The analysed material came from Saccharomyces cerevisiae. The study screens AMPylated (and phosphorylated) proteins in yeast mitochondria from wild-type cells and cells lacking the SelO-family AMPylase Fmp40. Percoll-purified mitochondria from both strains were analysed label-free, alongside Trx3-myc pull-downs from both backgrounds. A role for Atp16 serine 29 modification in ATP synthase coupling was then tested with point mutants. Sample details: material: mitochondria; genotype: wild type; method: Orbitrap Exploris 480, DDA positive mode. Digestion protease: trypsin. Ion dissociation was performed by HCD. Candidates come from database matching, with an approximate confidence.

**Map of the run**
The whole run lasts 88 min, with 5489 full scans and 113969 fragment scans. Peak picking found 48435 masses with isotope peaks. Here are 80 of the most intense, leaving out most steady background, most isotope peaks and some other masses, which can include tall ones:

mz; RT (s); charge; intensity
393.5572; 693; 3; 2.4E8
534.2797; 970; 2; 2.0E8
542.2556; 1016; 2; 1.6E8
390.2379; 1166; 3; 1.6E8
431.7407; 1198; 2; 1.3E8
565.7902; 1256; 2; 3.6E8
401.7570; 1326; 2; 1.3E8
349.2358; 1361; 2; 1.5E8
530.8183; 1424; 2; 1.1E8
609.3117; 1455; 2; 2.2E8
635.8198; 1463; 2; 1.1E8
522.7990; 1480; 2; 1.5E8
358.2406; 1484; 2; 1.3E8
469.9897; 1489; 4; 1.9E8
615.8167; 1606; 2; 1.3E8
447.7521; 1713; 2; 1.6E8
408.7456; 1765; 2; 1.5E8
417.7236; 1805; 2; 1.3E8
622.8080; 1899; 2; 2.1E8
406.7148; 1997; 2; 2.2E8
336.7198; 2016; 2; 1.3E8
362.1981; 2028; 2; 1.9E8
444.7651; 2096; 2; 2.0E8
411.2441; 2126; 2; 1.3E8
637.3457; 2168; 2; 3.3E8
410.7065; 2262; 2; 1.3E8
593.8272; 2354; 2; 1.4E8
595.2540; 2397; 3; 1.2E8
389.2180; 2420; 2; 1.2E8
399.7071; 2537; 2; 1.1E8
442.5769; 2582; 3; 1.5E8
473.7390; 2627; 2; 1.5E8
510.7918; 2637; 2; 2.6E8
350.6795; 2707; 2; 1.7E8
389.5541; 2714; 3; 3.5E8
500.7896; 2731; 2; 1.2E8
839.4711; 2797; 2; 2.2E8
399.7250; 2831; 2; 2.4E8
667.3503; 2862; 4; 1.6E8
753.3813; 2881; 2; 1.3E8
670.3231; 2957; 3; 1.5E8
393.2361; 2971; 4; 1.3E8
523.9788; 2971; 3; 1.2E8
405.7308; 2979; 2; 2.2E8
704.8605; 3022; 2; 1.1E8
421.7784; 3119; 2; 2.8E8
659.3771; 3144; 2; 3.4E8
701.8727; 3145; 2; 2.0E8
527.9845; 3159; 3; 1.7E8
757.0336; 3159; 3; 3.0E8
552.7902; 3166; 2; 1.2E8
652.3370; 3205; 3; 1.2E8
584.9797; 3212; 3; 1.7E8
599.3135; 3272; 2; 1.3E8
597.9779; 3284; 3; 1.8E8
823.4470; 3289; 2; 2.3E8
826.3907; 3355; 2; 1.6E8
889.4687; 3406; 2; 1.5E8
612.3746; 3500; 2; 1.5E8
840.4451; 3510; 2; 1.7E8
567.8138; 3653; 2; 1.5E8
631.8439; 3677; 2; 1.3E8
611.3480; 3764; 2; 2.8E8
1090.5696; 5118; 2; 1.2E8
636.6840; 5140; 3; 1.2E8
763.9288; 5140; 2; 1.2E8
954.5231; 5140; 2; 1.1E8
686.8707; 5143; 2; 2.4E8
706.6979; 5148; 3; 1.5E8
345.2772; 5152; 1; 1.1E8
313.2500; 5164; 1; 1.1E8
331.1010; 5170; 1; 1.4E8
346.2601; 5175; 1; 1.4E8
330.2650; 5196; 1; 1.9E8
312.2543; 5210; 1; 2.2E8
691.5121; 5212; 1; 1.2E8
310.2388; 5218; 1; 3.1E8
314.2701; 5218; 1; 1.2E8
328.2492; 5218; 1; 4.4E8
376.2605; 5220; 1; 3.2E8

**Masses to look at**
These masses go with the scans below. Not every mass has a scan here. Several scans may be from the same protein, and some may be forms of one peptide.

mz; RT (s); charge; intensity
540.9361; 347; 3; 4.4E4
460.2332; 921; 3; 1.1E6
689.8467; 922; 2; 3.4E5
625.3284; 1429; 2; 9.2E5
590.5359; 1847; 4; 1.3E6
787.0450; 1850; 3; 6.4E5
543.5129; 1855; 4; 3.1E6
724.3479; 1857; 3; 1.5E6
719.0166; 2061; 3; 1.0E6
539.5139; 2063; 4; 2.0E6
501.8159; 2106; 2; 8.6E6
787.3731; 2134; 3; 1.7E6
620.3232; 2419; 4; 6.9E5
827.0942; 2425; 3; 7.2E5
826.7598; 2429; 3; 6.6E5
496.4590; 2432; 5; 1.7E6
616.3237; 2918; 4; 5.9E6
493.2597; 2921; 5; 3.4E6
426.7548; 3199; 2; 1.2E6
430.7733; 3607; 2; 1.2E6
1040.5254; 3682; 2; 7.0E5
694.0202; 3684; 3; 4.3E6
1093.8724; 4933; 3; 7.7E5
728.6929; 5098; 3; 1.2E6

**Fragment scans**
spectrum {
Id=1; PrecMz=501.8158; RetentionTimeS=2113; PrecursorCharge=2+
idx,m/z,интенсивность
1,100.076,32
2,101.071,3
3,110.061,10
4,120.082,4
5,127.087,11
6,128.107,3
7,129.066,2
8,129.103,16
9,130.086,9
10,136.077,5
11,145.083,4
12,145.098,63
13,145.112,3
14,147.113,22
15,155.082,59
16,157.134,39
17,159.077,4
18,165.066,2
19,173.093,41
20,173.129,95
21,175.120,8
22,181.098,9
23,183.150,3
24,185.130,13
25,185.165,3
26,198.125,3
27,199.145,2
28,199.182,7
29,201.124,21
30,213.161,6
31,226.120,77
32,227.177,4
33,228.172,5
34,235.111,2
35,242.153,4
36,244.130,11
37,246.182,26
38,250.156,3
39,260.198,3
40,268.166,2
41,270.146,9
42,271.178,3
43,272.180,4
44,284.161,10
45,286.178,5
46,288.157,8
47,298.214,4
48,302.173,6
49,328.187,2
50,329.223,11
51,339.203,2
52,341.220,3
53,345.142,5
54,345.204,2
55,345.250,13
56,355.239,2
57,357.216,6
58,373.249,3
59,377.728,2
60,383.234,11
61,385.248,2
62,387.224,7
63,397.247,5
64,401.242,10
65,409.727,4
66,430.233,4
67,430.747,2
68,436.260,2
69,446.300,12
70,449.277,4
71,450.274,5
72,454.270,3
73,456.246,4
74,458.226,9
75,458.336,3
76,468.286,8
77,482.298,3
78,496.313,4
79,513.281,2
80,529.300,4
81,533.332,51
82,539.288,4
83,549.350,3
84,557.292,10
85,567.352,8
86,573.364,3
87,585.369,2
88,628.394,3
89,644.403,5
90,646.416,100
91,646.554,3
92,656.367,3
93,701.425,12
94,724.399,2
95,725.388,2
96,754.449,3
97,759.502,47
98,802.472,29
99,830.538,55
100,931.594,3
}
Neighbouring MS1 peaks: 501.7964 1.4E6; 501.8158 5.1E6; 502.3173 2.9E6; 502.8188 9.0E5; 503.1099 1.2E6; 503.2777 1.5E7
Matches:
#1 ATAIISTVVK - 99%
Source protein: Carnitine O-acetyltransferase, mitochondrial (CAT2, P32796)
Matched peaks: y_1 +K = 147.113 | y_2 +V = 246.182 | y_3 +V = 345.250 | y_4 +T = 446.300 | y_5 +S = 533.332 | y_6 +I = 646.416 | y_7 +I = 759.502 | y_8 +A = 830.538 | y_9 +T = 931.594 | b_2 +AT = 173.093 | b_3 +A = 244.130 | b_4 +I = 357.216 | y_1-H2O = 129.103 | y_1-NH3 = 130.086 | y_2-H2O = 228.172 | b_2-H2O = 155.082 | b_3-H2O = 226.120 | b_4-H2O = 339.203 | a_2 = 145.098 | int(AI-CO) = 157.134 | int(IS-CO) = 173.129 | int(AI) = 185.130 | int(VV) = 199.145 | int(II-CO) = 199.182 | int(IS) = 201.124 | int(II) = 227.177 | int(TAI-H2O) = 268.166 | int(STV-H2O) = 270.146 | int(IST-H2O) = 284.161 | int(TAI) = 286.178 | int(STV) = 288.157 | int(AII) = 298.214 | int(IST) = 302.173 | int(AIIS) = 385.248 | int(STVV) = 387.224 | int(ISTV) = 401.242

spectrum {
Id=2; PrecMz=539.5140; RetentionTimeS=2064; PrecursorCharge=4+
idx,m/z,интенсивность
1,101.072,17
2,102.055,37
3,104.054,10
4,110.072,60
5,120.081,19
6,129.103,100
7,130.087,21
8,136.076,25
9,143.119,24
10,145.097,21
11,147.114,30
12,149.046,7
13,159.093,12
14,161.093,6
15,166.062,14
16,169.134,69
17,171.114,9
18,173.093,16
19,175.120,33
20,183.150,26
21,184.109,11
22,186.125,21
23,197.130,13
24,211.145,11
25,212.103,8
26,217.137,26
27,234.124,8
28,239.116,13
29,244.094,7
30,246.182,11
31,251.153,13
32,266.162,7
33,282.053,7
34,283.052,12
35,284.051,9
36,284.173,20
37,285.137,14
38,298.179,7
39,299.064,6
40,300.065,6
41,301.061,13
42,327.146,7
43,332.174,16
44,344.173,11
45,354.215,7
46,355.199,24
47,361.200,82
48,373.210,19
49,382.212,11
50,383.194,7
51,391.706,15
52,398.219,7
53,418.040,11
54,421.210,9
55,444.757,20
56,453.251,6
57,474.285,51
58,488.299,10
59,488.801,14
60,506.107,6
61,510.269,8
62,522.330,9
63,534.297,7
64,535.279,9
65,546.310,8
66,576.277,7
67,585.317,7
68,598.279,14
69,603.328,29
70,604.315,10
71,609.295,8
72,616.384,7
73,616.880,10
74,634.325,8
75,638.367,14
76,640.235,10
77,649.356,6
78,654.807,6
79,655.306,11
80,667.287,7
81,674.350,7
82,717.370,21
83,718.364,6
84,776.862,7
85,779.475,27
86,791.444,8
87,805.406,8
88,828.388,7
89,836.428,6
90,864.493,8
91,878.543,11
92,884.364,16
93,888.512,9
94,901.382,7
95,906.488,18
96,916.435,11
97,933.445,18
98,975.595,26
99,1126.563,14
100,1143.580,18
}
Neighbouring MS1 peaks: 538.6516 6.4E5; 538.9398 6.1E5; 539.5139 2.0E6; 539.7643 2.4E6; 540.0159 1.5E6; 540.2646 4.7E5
Matches:
#1 LMTHDGNDKPLSENEIWR - 99%
Source protein: Carnitine O-acetyltransferase, mitochondrial (CAT2, P32796)
Matched peaks: y_1 +R = 175.120 | y_2 +W = 361.200 | y_3 +I = 474.285 | y_4 +E = 603.328 | y_5 +N = 717.370 | y_7 +SE = 933.445 | y_9 +PL = 1143.580 | b_8 = 884.364 | b_14^2+ = 776.862 | y_2-NH3 = 344.173 | y_4-H2O = 585.317 | y_9-NH3 = 1126.563 | a_2 = 217.137 | int(PLS) = 298.179 | immonium E = 102.055 | immonium M = 104.054 | immonium H = 110.072 | immonium W = 159.093

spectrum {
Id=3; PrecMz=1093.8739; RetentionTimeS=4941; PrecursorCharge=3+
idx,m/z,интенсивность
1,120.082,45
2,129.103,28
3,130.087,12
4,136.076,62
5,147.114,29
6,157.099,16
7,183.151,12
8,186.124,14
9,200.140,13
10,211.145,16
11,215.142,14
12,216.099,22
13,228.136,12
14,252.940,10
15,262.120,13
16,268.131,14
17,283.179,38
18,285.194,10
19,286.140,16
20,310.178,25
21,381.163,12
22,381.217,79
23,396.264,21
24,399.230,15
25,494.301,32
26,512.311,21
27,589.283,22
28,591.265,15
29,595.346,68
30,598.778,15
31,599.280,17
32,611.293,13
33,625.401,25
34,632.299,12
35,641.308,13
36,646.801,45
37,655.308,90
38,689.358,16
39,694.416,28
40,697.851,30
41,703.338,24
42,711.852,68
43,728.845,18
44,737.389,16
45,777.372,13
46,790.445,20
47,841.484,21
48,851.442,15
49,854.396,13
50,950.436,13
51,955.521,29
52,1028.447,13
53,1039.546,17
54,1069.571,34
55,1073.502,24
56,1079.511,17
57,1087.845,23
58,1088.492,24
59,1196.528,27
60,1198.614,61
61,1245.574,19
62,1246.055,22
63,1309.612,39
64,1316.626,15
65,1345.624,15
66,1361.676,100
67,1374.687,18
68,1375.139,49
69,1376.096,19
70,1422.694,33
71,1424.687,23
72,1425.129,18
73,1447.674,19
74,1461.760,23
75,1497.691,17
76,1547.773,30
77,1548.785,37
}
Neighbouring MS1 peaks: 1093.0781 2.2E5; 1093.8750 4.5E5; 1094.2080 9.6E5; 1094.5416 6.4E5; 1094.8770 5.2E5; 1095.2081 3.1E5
Matches:
#1 LPGKPEDNQDTNIFYSVYENNFVTIAYK - 99%
Source protein: Carnitine O-acetyltransferase, mitochondrial (CAT2, P32796)
Matched peaks: y_1 +K = 147.114 | y_2 +Y = 310.178 | y_3 +A = 381.217 | y_4 +I = 494.301 | y_5 +T = 595.346 | y_6 +V = 694.416 | y_7 +F = 841.484 | y_8 +N = 955.521 | y_9 +N = 1069.571 | y_10 +E = 1198.614 | y_11 +Y = 1361.676 | y_13 +SV = 1547.773 | b_2 +LP = 211.145 | b_4 +GK = 396.264 | b_7 +PED = 737.389 | b_8 +N = 851.442 | b_12 = 1309.612 | b_12^2+ = 655.308 | b_13 +I = 1422.694 | b_13^2+ = 711.852 | y_1-H2O = 129.103 | y_1-NH3 = 130.087 | b_11-H2O^2+ = 589.283 | b_12-NH3^2+ = 646.801 | b_13-NH3^2+ = 703.338 | a_2 = 183.151 | int(GK) = 186.124 | int(NI-CO) = 200.140 | int(TI) = 215.142 | int(TN) = 216.099 | int(NI) = 228.136 | int(NF) = 262.120 | int(PGK) = 283.179 | immonium F = 120.082 | immonium Y = 136.076 | y_13 iso1 = 1548.785

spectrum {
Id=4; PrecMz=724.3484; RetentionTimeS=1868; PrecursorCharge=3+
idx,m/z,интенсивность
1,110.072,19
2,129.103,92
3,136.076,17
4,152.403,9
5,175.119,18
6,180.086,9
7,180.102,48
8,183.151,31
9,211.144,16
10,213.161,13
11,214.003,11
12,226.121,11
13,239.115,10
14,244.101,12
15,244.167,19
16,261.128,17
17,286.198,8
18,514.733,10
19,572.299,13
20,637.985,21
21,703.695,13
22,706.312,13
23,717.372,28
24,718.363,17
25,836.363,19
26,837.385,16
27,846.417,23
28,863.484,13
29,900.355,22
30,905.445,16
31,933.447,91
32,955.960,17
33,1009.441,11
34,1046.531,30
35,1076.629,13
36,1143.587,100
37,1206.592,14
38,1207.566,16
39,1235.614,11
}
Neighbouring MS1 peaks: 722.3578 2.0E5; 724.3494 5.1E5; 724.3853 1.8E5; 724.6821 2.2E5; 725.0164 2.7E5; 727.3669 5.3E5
Against scan 2, the neutral mass is about 16.00 Da heavier. The peaks in common include that scan's y_1, y_5, y_7 and y_9. Moved by the same mass: that scan's b_8 to 900.355.
Matches:
#1 LM[+15.9949]THDGNDKPLSENEIWR - 99%
Source protein: Carnitine O-acetyltransferase, mitochondrial (CAT2, P32796)
Matched peaks: y_1 +R = 175.119 | y_5 = 717.372 | y_6 +E = 846.417 | y_7 +S = 933.447 | y_8 +L = 1046.531 | y_9 +P = 1143.587 | y_9^2+ = 572.299 | y_15^2+ = 905.445 | y_16^2+ +T = 955.960 | b_2 +LM[+15.9949] = 261.128 | b_8 = 900.355 | b_9^2+ +K = 514.733 | b_8-CH4SO = 836.363 | int(PL-CO) = 183.151 | int(PL) = 211.144 | int(TH) = 239.115 | immonium H = 110.072

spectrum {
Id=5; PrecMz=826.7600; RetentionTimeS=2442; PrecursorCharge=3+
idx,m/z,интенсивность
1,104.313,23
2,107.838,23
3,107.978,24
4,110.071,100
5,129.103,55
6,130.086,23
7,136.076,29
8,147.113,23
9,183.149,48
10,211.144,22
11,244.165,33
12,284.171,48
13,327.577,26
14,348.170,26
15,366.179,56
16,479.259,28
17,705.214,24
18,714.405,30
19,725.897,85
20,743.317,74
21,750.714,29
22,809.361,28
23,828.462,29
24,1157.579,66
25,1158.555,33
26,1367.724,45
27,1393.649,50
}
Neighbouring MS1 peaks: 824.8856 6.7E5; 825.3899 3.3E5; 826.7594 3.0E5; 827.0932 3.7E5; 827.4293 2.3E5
Matches:
#1 EVHLELM[+15.9949]KDPISQDSLETIHK - 90%
Source protein: Carnitine O-acetyltransferase, mitochondrial (CAT2, P32796)
Matched peaks: y_1 +K = 147.113 | y_2 +H = 284.171 | y_10 = 1157.579 | y_12 +PI = 1367.724 | b_3 +EVH = 366.179 | b_4 +L = 479.259 | y_1-H2O = 129.103 | y_1-NH3 = 130.086 | b_3-H2O = 348.170 | immonium H = 110.071

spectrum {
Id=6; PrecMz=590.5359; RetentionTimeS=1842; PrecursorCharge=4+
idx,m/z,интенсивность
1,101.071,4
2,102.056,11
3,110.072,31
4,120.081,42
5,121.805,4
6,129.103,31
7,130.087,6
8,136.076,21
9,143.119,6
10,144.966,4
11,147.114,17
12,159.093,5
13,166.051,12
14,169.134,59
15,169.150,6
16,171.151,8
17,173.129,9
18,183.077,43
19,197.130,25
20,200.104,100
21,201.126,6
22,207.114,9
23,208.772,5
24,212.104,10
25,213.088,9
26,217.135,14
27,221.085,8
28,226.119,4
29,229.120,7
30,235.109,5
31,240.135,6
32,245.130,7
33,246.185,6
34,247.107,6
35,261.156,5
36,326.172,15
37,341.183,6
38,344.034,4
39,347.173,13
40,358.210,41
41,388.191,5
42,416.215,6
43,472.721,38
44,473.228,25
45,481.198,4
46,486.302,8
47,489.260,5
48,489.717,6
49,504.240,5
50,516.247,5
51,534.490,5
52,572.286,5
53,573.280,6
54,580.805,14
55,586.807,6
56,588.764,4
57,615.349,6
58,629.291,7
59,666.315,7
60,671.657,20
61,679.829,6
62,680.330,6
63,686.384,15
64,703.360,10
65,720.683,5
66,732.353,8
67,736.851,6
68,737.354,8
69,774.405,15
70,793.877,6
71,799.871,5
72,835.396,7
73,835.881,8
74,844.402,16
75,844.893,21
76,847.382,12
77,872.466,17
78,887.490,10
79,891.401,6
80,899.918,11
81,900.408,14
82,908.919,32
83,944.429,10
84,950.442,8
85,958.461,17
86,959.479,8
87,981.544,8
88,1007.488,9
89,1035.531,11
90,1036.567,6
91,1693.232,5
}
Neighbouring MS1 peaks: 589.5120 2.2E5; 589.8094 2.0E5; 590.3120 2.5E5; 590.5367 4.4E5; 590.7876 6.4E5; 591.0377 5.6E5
Matches:
#1 AQFPVETNNGEHYWAEKPNK - 99%
Source protein: Carnitine O-acetyltransferase, mitochondrial (CAT2, P32796)
Matched peaks: y_1 +K = 147.114 | y_2 +N = 261.156 | y_3 +P = 358.210 | y_4 +K = 486.302 | y_5 +E = 615.349 | y_6 +A = 686.384 | y_7 +W = 872.466 | y_8 +Y = 1035.531 | y_9^2+ +H = 586.807 | y_11^2+ +GE = 679.829 | y_12^2+ +N = 736.851 | y_13^2+ +N = 793.877 | y_14^2+ +T = 844.402 | y_15^2+ +E = 908.919 | y_16^2+ +V = 958.461 | y_17^3+ +P = 671.657 | y_18^3+ +F = 720.683 | b_2 +AQ = 200.104 | b_3 +F = 347.173 | y_1-H2O = 129.103 | y_1-NH3 = 130.087 | y_3-NH3 = 341.183 | y_14-H2O^2+ = 835.396 | y_14-NH3^2+ = 835.881 | y_15-H2O^2+ = 899.918 | y_15-NH3^2+ = 900.408 | b_2-NH3 = 183.077 | int(PV-CO) = 169.134 | int(PV) = 197.130 | int(VE-CO) = 201.126 | int(PN) = 212.104 | int(FP-CO) = 217.135 | int(VE) = 229.120 | int(FP) = 245.130 | int(PVE) = 326.172 | immonium Q = 101.071 | immonium E = 102.056 | immonium H = 110.072 | immonium F = 120.081 | immonium Y = 136.076 | immonium W = 159.093 | y_11^2+ iso1 = 680.330 | y_12^2+ iso1 = 737.354

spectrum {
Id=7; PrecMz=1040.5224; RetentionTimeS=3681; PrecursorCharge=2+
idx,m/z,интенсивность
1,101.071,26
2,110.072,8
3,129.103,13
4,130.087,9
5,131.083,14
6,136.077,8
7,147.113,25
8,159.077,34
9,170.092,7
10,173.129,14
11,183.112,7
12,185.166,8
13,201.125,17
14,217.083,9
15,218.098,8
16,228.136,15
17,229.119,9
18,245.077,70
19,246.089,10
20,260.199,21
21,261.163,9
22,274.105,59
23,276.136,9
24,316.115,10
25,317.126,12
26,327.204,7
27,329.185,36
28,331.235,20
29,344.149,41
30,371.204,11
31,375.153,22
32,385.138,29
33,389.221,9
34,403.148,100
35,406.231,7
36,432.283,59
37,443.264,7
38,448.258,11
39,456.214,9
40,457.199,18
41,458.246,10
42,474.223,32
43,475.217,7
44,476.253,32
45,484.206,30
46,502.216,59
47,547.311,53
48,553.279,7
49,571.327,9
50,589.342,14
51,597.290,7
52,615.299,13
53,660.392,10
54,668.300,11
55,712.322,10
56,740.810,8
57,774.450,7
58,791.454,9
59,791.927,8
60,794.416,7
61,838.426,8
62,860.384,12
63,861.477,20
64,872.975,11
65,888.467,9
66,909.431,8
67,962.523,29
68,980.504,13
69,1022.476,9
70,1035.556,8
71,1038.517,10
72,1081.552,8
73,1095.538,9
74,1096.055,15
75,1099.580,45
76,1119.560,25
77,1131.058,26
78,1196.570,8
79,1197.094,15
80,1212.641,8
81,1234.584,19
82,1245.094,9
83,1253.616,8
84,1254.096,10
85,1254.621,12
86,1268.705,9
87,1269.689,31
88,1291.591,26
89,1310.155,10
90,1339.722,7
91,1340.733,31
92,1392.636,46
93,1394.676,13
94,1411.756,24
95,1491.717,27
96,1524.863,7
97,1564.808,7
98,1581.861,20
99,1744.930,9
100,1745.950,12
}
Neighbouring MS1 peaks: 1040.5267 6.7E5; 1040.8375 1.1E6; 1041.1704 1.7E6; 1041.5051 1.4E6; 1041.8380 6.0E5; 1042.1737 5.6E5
Matches:
#1 SLQFLVTGN[+0.9840]GSSGFLAEHSK - 98%
Source protein: Carnitine O-acetyltransferase, mitochondrial (CAT2, P32796)
Matched peaks: y_1 +K = 147.113 | y_3 +HS = 371.204 | y_8 = 888.467 | y_11 +GSS = 1119.560 | y_12 +N[+0.9840] = 1234.584 | y_13 +G = 1291.591 | y_14 +T = 1392.636 | y_15 +V = 1491.717 | b_2 +SL = 201.125 | b_3 +Q = 329.185 | b_4 +F = 476.253 | b_5 +L = 589.342 | y_1-H2O = 129.103 | y_1-NH3 = 130.087 | y_5-H2O = 553.279 | b_2-H2O = 183.112 | b_4-H2O = 458.246 | b_5-H2O = 571.327 | a_2 = 173.129 | a_4 = 448.258 | immonium Q = 101.071 | immonium H = 110.072

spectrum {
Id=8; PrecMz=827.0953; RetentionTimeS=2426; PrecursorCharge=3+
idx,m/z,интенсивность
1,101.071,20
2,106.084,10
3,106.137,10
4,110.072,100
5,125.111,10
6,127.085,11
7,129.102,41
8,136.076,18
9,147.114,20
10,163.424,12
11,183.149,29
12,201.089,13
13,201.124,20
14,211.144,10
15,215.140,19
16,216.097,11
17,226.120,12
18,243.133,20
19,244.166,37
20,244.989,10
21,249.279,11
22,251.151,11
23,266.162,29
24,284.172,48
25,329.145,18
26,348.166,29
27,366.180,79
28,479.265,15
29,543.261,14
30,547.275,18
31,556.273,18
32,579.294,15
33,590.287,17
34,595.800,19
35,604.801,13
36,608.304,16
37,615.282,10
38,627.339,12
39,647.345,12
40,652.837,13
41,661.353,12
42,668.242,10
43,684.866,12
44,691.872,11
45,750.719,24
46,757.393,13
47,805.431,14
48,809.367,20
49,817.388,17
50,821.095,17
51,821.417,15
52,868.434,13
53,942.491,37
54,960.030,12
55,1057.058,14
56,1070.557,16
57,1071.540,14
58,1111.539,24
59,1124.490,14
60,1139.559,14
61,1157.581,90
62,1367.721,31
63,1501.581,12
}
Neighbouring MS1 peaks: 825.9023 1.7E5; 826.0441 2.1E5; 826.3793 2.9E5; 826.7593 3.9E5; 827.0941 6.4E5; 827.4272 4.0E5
Matches:
#1 EVHLELM[+15.9949]KDPISQDSLETIHK isolated at M+1 - 99%
Source protein: Carnitine O-acetyltransferase, mitochondrial (CAT2, P32796)
Matched peaks: y_1 +K = 147.114 | y_2 +H = 284.172 | y_5 +ETI = 627.339 | y_8 +DSL = 942.491 | y_9 +Q = 1070.557 | y_10 +S = 1157.581 | y_10^2+ = 579.294 | y_12 +PI = 1367.721 | y_18^2+ = 1057.058 | y_19^3+ +H = 750.719 | b_3 +EVH = 366.180 | b_4 +L = 479.265 | b_5 +E = 608.304 | b_7 +LM[+15.9949] = 868.434 | b_9 +KD = 1111.539 | b_9^2+ = 556.273 | b_10^2+ +P = 604.801 | b_11^2+ +I = 661.353 | y_1-H2O = 129.102 | y_2-H2O = 266.162 | y_10-H2O = 1139.559 | b_3-H2O = 348.166 | b_5-H2O = 590.287 | b_9-H2O^2+ = 547.275 | b_10-H2O^2+ = 595.800 | b_11-NH3^2+ = 652.837 | b_14-H2O^2+ = 817.388 | a_2 = 201.124 | precursor-CH4SO^3+ = 805.431 | precursor-NH3^3+ = 821.095 | int(PI-CO) = 183.149 | int(PI) = 211.144 | int(TI) = 215.140 | int(SQ) = 216.097 | int(LE) = 243.133 | int(HL) = 251.151 | immonium Q = 101.071 | immonium H = 110.072

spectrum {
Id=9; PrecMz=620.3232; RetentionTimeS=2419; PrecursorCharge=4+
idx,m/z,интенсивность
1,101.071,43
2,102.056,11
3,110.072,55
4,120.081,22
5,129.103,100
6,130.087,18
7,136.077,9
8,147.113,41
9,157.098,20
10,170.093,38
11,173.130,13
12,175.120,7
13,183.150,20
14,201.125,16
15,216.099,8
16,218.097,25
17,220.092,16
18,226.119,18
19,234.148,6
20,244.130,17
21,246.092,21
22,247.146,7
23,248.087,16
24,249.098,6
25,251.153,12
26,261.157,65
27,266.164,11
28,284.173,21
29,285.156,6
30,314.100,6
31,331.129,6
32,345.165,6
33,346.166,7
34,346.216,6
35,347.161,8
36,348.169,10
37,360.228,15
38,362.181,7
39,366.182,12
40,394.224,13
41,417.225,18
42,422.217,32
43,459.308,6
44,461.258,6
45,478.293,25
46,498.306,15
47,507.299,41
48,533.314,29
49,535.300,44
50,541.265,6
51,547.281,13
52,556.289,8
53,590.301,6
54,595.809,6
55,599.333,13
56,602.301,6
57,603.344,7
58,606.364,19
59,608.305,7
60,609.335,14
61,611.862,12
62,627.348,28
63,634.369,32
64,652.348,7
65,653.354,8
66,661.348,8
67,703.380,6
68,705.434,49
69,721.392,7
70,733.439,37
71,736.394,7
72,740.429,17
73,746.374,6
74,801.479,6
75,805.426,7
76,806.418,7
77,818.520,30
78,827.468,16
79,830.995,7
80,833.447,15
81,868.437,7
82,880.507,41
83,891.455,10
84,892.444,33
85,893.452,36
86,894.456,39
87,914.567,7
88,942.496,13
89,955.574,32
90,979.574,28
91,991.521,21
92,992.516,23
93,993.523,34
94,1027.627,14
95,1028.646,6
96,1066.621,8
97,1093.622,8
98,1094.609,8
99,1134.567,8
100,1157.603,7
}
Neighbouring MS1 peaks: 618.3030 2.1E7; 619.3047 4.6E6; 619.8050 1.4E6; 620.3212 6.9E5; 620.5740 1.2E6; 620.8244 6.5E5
The same neutral mass as scan 5, in a different charge state and at about the same time. Recurring here: scan 5's b_3, y_1 and y_2.
Matches:
#1 EVHLELM[+15.9949]KDPISQDSLETIHK - 99%
Source protein: Carnitine O-acetyltransferase, mitochondrial (CAT2, P32796)
Matched peaks: y_1 +K = 147.113 | y_2 +H = 284.173 | y_4 +TI = 498.306 | y_5 +E = 627.348 | y_6 +L = 740.429 | y_7 +S = 827.468 | y_8 +D = 942.496 | b_3 +EVH = 366.182 | b_5 +LE = 608.305 | b_6 +L = 721.392 | b_7 +M[+15.9949] = 868.437 | b_11^2+ = 661.348 | y_1-H2O = 129.103 | y_1-NH3 = 130.087 | y_2-H2O = 266.164 | y_5-H2O = 609.335 | b_3-H2O = 348.169 | b_4-H2O = 461.258 | b_5-H2O = 590.301 | b_6-H2O = 703.380 | b_9-H2O^2+ = 547.281 | b_10-H2O^2+ = 595.809 | b_11-H2O^2+ = 652.348 | a_1 = 102.056 | a_2 = 201.125 | int(SQD) = 331.129 | int(PISQD) = 541.265 | immonium Q = 101.071 | immonium H = 110.072

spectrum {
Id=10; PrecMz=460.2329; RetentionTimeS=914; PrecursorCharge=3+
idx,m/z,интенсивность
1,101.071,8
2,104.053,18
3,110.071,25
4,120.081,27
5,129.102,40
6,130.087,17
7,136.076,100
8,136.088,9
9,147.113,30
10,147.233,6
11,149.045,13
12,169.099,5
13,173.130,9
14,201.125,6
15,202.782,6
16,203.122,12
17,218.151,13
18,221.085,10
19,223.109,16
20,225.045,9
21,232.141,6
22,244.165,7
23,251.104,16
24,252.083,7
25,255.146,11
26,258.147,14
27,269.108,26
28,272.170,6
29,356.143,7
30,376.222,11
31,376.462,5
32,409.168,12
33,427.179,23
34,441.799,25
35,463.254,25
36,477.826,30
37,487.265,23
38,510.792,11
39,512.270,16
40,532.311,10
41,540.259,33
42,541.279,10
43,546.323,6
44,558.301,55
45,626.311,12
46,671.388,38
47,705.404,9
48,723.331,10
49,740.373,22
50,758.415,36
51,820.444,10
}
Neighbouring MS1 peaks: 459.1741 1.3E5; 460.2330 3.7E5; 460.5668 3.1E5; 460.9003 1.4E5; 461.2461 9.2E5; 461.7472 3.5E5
Matches:
#1 MHSAIVNYSTQK - 99%
Source protein: Carnitine O-acetyltransferase, mitochondrial (CAT2, P32796)
Matched peaks: y_1 +K = 147.113 | y_3 +TQ = 376.222 | y_4 +S = 463.254 | y_5 +Y = 626.311 | y_6 +N = 740.373 | y_9^2+ +AIV = 512.270 | b_2 +MH = 269.108 | b_3 +S = 356.143 | b_4 +A = 427.179 | b_5 +I = 540.259 | y_1-H2O = 129.102 | y_1-NH3 = 130.087 | y_2-NH3 = 258.147 | y_6-NH3 = 723.331 | b_4-H2O = 409.168 | int(YS-CO) = 223.109 | int(YS) = 251.104 | immonium Q = 101.071 | immonium M = 104.053 | immonium H = 110.071 | immonium Y = 136.076

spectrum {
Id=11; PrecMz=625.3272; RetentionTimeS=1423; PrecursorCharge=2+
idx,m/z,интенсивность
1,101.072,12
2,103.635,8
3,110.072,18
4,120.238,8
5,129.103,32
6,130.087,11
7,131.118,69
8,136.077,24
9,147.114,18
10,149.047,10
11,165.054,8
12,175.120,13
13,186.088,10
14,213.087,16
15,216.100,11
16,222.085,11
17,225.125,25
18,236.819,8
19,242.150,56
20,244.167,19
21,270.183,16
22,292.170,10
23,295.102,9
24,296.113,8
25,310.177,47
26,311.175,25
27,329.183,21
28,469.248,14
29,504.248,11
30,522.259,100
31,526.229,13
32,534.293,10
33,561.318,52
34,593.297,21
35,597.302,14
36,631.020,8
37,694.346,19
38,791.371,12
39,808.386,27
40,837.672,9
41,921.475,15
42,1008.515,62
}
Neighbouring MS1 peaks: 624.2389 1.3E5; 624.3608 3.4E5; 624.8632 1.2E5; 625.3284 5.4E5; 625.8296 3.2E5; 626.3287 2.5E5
Matches:
#1 LQSLNTAPDYK - 99%
Source protein: Probable phospholipase YOR022C, mitochondrial (YOR022C, Q12204)
Matched peaks: y_1 +K = 147.114 | y_2 +Y = 310.177 | y_4 +PD = 522.259 | y_5 +A = 593.297 | y_6 +T = 694.346 | y_7 +N = 808.386 | y_8 +L = 921.475 | y_9 +S = 1008.515 | b_2 +LQ = 242.150 | b_3 +S = 329.183 | y_1-H2O = 129.103 | y_1-NH3 = 130.087 | y_2-H2O = 292.170 | y_4-H2O = 504.248 | y_7-NH3 = 791.371 | b_2-NH3 = 225.125 | b_3-H2O = 311.175 | int(PD) = 213.087 | int(QS) = 216.100 | immonium Q = 101.072 | immonium Y = 136.077

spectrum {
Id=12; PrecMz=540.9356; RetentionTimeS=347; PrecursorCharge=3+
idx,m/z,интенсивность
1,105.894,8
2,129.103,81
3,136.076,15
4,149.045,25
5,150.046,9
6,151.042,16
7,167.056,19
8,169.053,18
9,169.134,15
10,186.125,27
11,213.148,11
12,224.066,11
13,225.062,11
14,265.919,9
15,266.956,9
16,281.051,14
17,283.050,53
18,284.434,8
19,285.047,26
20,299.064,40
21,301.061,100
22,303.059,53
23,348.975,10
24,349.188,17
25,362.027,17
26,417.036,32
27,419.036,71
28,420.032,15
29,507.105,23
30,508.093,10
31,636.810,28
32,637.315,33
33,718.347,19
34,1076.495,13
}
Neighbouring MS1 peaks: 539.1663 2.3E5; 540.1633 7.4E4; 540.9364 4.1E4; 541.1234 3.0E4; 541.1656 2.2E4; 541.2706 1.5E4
Matches:
#1 GKYPVDKENEGEQK - 60%
#2 something unlisted - 40%
Source protein: Probable phospholipase YOR022C, mitochondrial (YOR022C, Q12204), if the peptide is right
Matched peaks: y_9 = 1076.495 | y_11^2+ +PV = 636.810 | y_12^2+ +Y = 718.347 | b_2 +GK = 186.125 | b_3 +Y = 349.188 | y_1-H2O = 129.103 | immonium Y = 136.076 | y_11^2+ iso1 = 637.315

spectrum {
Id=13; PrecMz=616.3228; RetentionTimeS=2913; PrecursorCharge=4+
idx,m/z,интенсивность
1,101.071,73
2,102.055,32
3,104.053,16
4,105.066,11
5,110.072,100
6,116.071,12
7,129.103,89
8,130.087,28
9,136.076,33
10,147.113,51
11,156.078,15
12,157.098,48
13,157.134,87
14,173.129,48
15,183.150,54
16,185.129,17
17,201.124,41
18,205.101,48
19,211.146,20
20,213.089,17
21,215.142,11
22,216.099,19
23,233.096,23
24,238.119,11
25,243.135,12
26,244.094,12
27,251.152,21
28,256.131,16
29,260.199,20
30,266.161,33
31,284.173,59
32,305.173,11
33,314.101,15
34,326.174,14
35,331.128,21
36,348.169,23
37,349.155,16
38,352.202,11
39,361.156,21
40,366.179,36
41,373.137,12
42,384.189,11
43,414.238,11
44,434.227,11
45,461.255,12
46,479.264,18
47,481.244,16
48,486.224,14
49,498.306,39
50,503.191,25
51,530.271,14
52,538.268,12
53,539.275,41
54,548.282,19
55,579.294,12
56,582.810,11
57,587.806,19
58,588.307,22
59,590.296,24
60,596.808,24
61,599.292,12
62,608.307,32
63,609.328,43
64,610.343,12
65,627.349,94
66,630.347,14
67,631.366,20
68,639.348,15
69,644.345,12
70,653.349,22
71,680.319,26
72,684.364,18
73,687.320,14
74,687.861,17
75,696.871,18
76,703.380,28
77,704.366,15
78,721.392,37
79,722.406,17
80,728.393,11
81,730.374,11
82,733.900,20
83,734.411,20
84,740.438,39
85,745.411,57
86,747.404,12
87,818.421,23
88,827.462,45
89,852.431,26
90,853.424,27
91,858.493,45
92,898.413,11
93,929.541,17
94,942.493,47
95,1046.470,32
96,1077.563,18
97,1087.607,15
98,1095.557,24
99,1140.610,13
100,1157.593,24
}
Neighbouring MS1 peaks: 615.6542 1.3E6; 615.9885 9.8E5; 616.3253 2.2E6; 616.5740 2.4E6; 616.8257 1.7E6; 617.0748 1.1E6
Against scan 5, the neutral mass is about 16.00 Da lighter. Recurring here: that scan's b_3, b_4, y_1, y_2 and y_10.
Matches:
#1 EVHLELMKDPISQDSLETIHK - 99%
Source protein: Carnitine O-acetyltransferase, mitochondrial (CAT2, P32796)
Matched peaks: y_1 +K = 147.113 | y_2 +H = 284.173 | y_4 +TI = 498.306 | y_5 +E = 627.349 | y_6 +L = 740.438 | y_7 +S = 827.462 | y_7^2+ = 414.238 | y_8 +D = 942.493 | y_10 +SQ = 1157.593 | y_10^2+ = 579.294 | y_12^2+ +PI = 684.364 | b_3 +EVH = 366.179 | b_4 +L = 479.264 | b_5 +E = 608.307 | b_6 +L = 721.392 | b_7 +M = 852.431 | b_9 +KD = 1095.557 | b_9^2+ = 548.282 | b_10^2+ +P = 596.808 | b_11^2+ +I = 653.349 | b_12^2+ +S = 696.871 | y_1-H2O = 129.103 | y_1-NH3 = 130.087 | y_2-H2O = 266.161 | y_5-H2O^2+ = 305.173 | b_3-H2O = 348.169 | b_4-H2O = 461.255 | b_5-H2O = 590.296 | b_6-H2O = 703.380 | b_9-H2O^2+ = 539.275 | b_10-H2O^2+ = 587.806 | b_11-H2O^2+ = 644.345 | b_12-H2O^2+ = 687.861 | a_1 = 102.055 | a_2 = 201.124 | int(PI-CO) = 183.150 | int(PI) = 211.146 | int(DP) = 213.089 | int(TI) = 215.142 | int(SQ) = 216.099 | int(LE) = 243.135 | int(QD) = 244.094 | int(HL) = 251.152 | int(DPI) = 326.174 | int(SQD) = 331.128 | int(TIH) = 352.202 | int(ETIH) = 481.244 | immonium Q = 101.071 | immonium M = 104.053 | immonium H = 110.072 | b_10-H2O^2+ iso1 = 588.307

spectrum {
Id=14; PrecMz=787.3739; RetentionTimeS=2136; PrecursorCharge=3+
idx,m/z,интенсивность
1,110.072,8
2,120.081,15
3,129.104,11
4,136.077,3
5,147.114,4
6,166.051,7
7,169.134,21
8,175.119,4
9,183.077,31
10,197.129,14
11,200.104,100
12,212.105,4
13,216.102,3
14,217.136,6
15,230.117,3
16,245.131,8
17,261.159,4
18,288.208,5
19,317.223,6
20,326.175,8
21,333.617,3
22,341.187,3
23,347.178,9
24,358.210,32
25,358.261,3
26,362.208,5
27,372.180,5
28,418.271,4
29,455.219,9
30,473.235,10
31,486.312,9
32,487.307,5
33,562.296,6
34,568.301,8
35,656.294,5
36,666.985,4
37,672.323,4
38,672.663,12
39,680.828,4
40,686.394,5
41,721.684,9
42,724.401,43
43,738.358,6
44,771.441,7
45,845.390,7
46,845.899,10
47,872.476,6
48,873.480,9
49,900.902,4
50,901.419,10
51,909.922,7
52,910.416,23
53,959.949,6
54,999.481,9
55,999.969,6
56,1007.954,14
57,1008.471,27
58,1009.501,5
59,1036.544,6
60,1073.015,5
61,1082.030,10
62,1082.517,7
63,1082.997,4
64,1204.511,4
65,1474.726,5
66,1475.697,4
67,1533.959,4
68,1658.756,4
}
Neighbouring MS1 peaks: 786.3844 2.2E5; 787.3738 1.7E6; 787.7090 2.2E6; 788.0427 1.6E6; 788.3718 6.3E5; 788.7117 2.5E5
Relative to scan 6, the neutral mass is about 0.99 Da heavier. The peaks in common include that scan's b_2, b_3, y_1, y_2, y_3, y_4, y_6 and y_7.
Matches:
#1 AQFPVETNN[+0.9840]GEHYWAEKPNK - 70%
#2 AQFPVETN[+0.9840]NGEHYWAEKPNK - 15%
Source protein: Carnitine O-acetyltransferase, mitochondrial (CAT2, P32796)
Matched peaks for the first candidate: y_1 +K = 147.114 | y_2 +N = 261.159 | y_3 +P = 358.210 | y_4 +K = 486.312 | y_6 +AE = 686.394 | y_7 +W = 872.476 | b_2 +AQ = 200.104 | b_3 +F = 347.178 | b_6 +PVE = 672.323 | y_1-H2O = 129.104 | y_3-NH3 = 341.187 | y_15-NH3^2+ = 900.902 | b_2-NH3 = 183.077 | int(PVE) = 326.175 | int(PVETNN[+0.9840]) = 656.294 | immonium H = 110.072 | immonium F = 120.081 | immonium Y = 136.077

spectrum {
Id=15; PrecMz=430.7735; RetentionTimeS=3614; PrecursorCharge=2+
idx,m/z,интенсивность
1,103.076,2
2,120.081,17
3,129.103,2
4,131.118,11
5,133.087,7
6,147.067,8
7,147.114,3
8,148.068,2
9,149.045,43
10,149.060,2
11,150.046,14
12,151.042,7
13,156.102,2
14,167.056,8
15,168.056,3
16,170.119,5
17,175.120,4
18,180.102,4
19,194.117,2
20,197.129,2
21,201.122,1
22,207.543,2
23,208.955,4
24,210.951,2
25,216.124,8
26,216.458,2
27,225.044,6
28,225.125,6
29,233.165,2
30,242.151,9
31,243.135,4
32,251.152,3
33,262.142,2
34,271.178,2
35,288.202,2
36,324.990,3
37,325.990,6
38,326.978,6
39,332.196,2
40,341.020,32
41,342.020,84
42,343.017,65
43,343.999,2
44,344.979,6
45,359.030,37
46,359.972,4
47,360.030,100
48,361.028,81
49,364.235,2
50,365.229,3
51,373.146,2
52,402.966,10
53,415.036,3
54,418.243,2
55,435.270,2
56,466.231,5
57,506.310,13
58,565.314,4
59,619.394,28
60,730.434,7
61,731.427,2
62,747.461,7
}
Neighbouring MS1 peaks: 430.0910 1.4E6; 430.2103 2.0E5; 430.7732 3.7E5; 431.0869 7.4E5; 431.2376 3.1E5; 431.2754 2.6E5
Matches:
#1 LQLAFLR - 90%
Source protein: Probable phospholipase YOR022C, mitochondrial (YOR022C, Q12204)
Matched peaks: y_1 +R = 175.120 | y_2 +L = 288.202 | y_3 +F = 435.270 | y_4 +A = 506.310 | y_5 +L = 619.394 | y_6 +Q = 747.461 | b_2 +LQ = 242.151 | y_2-NH3 = 271.178 | y_3-NH3 = 418.243 | y_6-NH3 = 730.434 | b_2-NH3 = 225.125 | immonium F = 120.081

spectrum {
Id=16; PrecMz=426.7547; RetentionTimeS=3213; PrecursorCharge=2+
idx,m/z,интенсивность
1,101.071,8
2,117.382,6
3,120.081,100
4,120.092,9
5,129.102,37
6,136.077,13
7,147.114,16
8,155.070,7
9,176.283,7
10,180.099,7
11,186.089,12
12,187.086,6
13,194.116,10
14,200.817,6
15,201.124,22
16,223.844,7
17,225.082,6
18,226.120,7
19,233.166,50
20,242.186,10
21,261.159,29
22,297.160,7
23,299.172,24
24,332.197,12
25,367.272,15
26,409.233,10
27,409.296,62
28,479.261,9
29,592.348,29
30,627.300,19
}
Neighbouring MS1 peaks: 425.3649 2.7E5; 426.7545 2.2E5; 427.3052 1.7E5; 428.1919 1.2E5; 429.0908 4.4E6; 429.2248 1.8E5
Matches:
#1 FILFANK - 98%
Source protein: Probable phospholipase YOR022C, mitochondrial (YOR022C, Q12204)
Matched peaks: y_1 +K = 147.114 | y_3 +AN = 332.197 | y_4 +F = 479.261 | b_2 +FI = 261.159 | b_5 +LFA = 592.348 | y_1-H2O = 129.102 | a_2 = 233.166 | int(AN) = 186.089 | immonium F = 120.081

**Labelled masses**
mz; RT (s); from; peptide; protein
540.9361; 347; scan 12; GKYPVDKENEGEQK (uncertain); YOR022C, if the peptide is right
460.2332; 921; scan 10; MHSAIVNYSTQK; CAT2
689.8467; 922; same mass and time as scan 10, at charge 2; MHSAIVNYSTQK; CAT2
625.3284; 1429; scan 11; LQSLNTAPDYK; YOR022C
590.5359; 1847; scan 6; AQFPVETNNGEHYWAEKPNK; CAT2
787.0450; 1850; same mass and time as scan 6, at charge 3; AQFPVETNNGEHYWAEKPNK; CAT2
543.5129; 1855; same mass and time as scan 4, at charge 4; LM[+15.9949]THDGNDKPLSENEIWR; CAT2
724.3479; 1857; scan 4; LM[+15.9949]THDGNDKPLSENEIWR; CAT2
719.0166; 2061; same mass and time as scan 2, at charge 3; LMTHDGNDKPLSENEIWR; CAT2
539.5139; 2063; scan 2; LMTHDGNDKPLSENEIWR; CAT2
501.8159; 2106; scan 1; ATAIISTVVK; CAT2
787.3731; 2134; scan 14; AQFPVETNN[+0.9840]GEHYWAEKPNK (uncertain); CAT2
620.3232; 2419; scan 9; EVHLELM[+15.9949]KDPISQDSLETIHK; CAT2
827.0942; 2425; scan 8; EVHLELM[+15.9949]KDPISQDSLETIHK isolated at M+1; CAT2
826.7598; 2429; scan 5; EVHLELM[+15.9949]KDPISQDSLETIHK; CAT2
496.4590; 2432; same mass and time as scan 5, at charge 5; EVHLELM[+15.9949]KDPISQDSLETIHK; CAT2
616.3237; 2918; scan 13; EVHLELMKDPISQDSLETIHK; CAT2
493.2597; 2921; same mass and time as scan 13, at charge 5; EVHLELMKDPISQDSLETIHK; CAT2
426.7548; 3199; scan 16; FILFANK; YOR022C
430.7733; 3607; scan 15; LQLAFLR; YOR022C
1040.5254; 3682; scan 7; SLQFLVTGN[+0.9840]GSSGFLAEHSK; CAT2
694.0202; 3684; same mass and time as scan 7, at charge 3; SLQFLVTGN[+0.9840]GSSGFLAEHSK; CAT2
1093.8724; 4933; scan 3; LPGKPEDNQDTNIFYSVYENNFVTIAYK; CAT2
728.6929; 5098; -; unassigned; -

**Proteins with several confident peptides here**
- Scans 1, 2, 3, 4, 5, 6, 7, 8, 9, 10, 13 and 14: 7 peptides of Carnitine O-acetyltransferase, mitochondrial (CAT2, P32796). These scans cover residues 23-54, 180-189, 223-250, 256-273, 305-325 and 361-380 of its 670 residues.
- Scans 11, 15 and 16: 3 peptides of Probable phospholipase YOR022C, mitochondrial (YOR022C, Q12204). These scans cover residues 187-193, 207-213 and 390-400 of its 715 residues. Scan 12 may belong here too.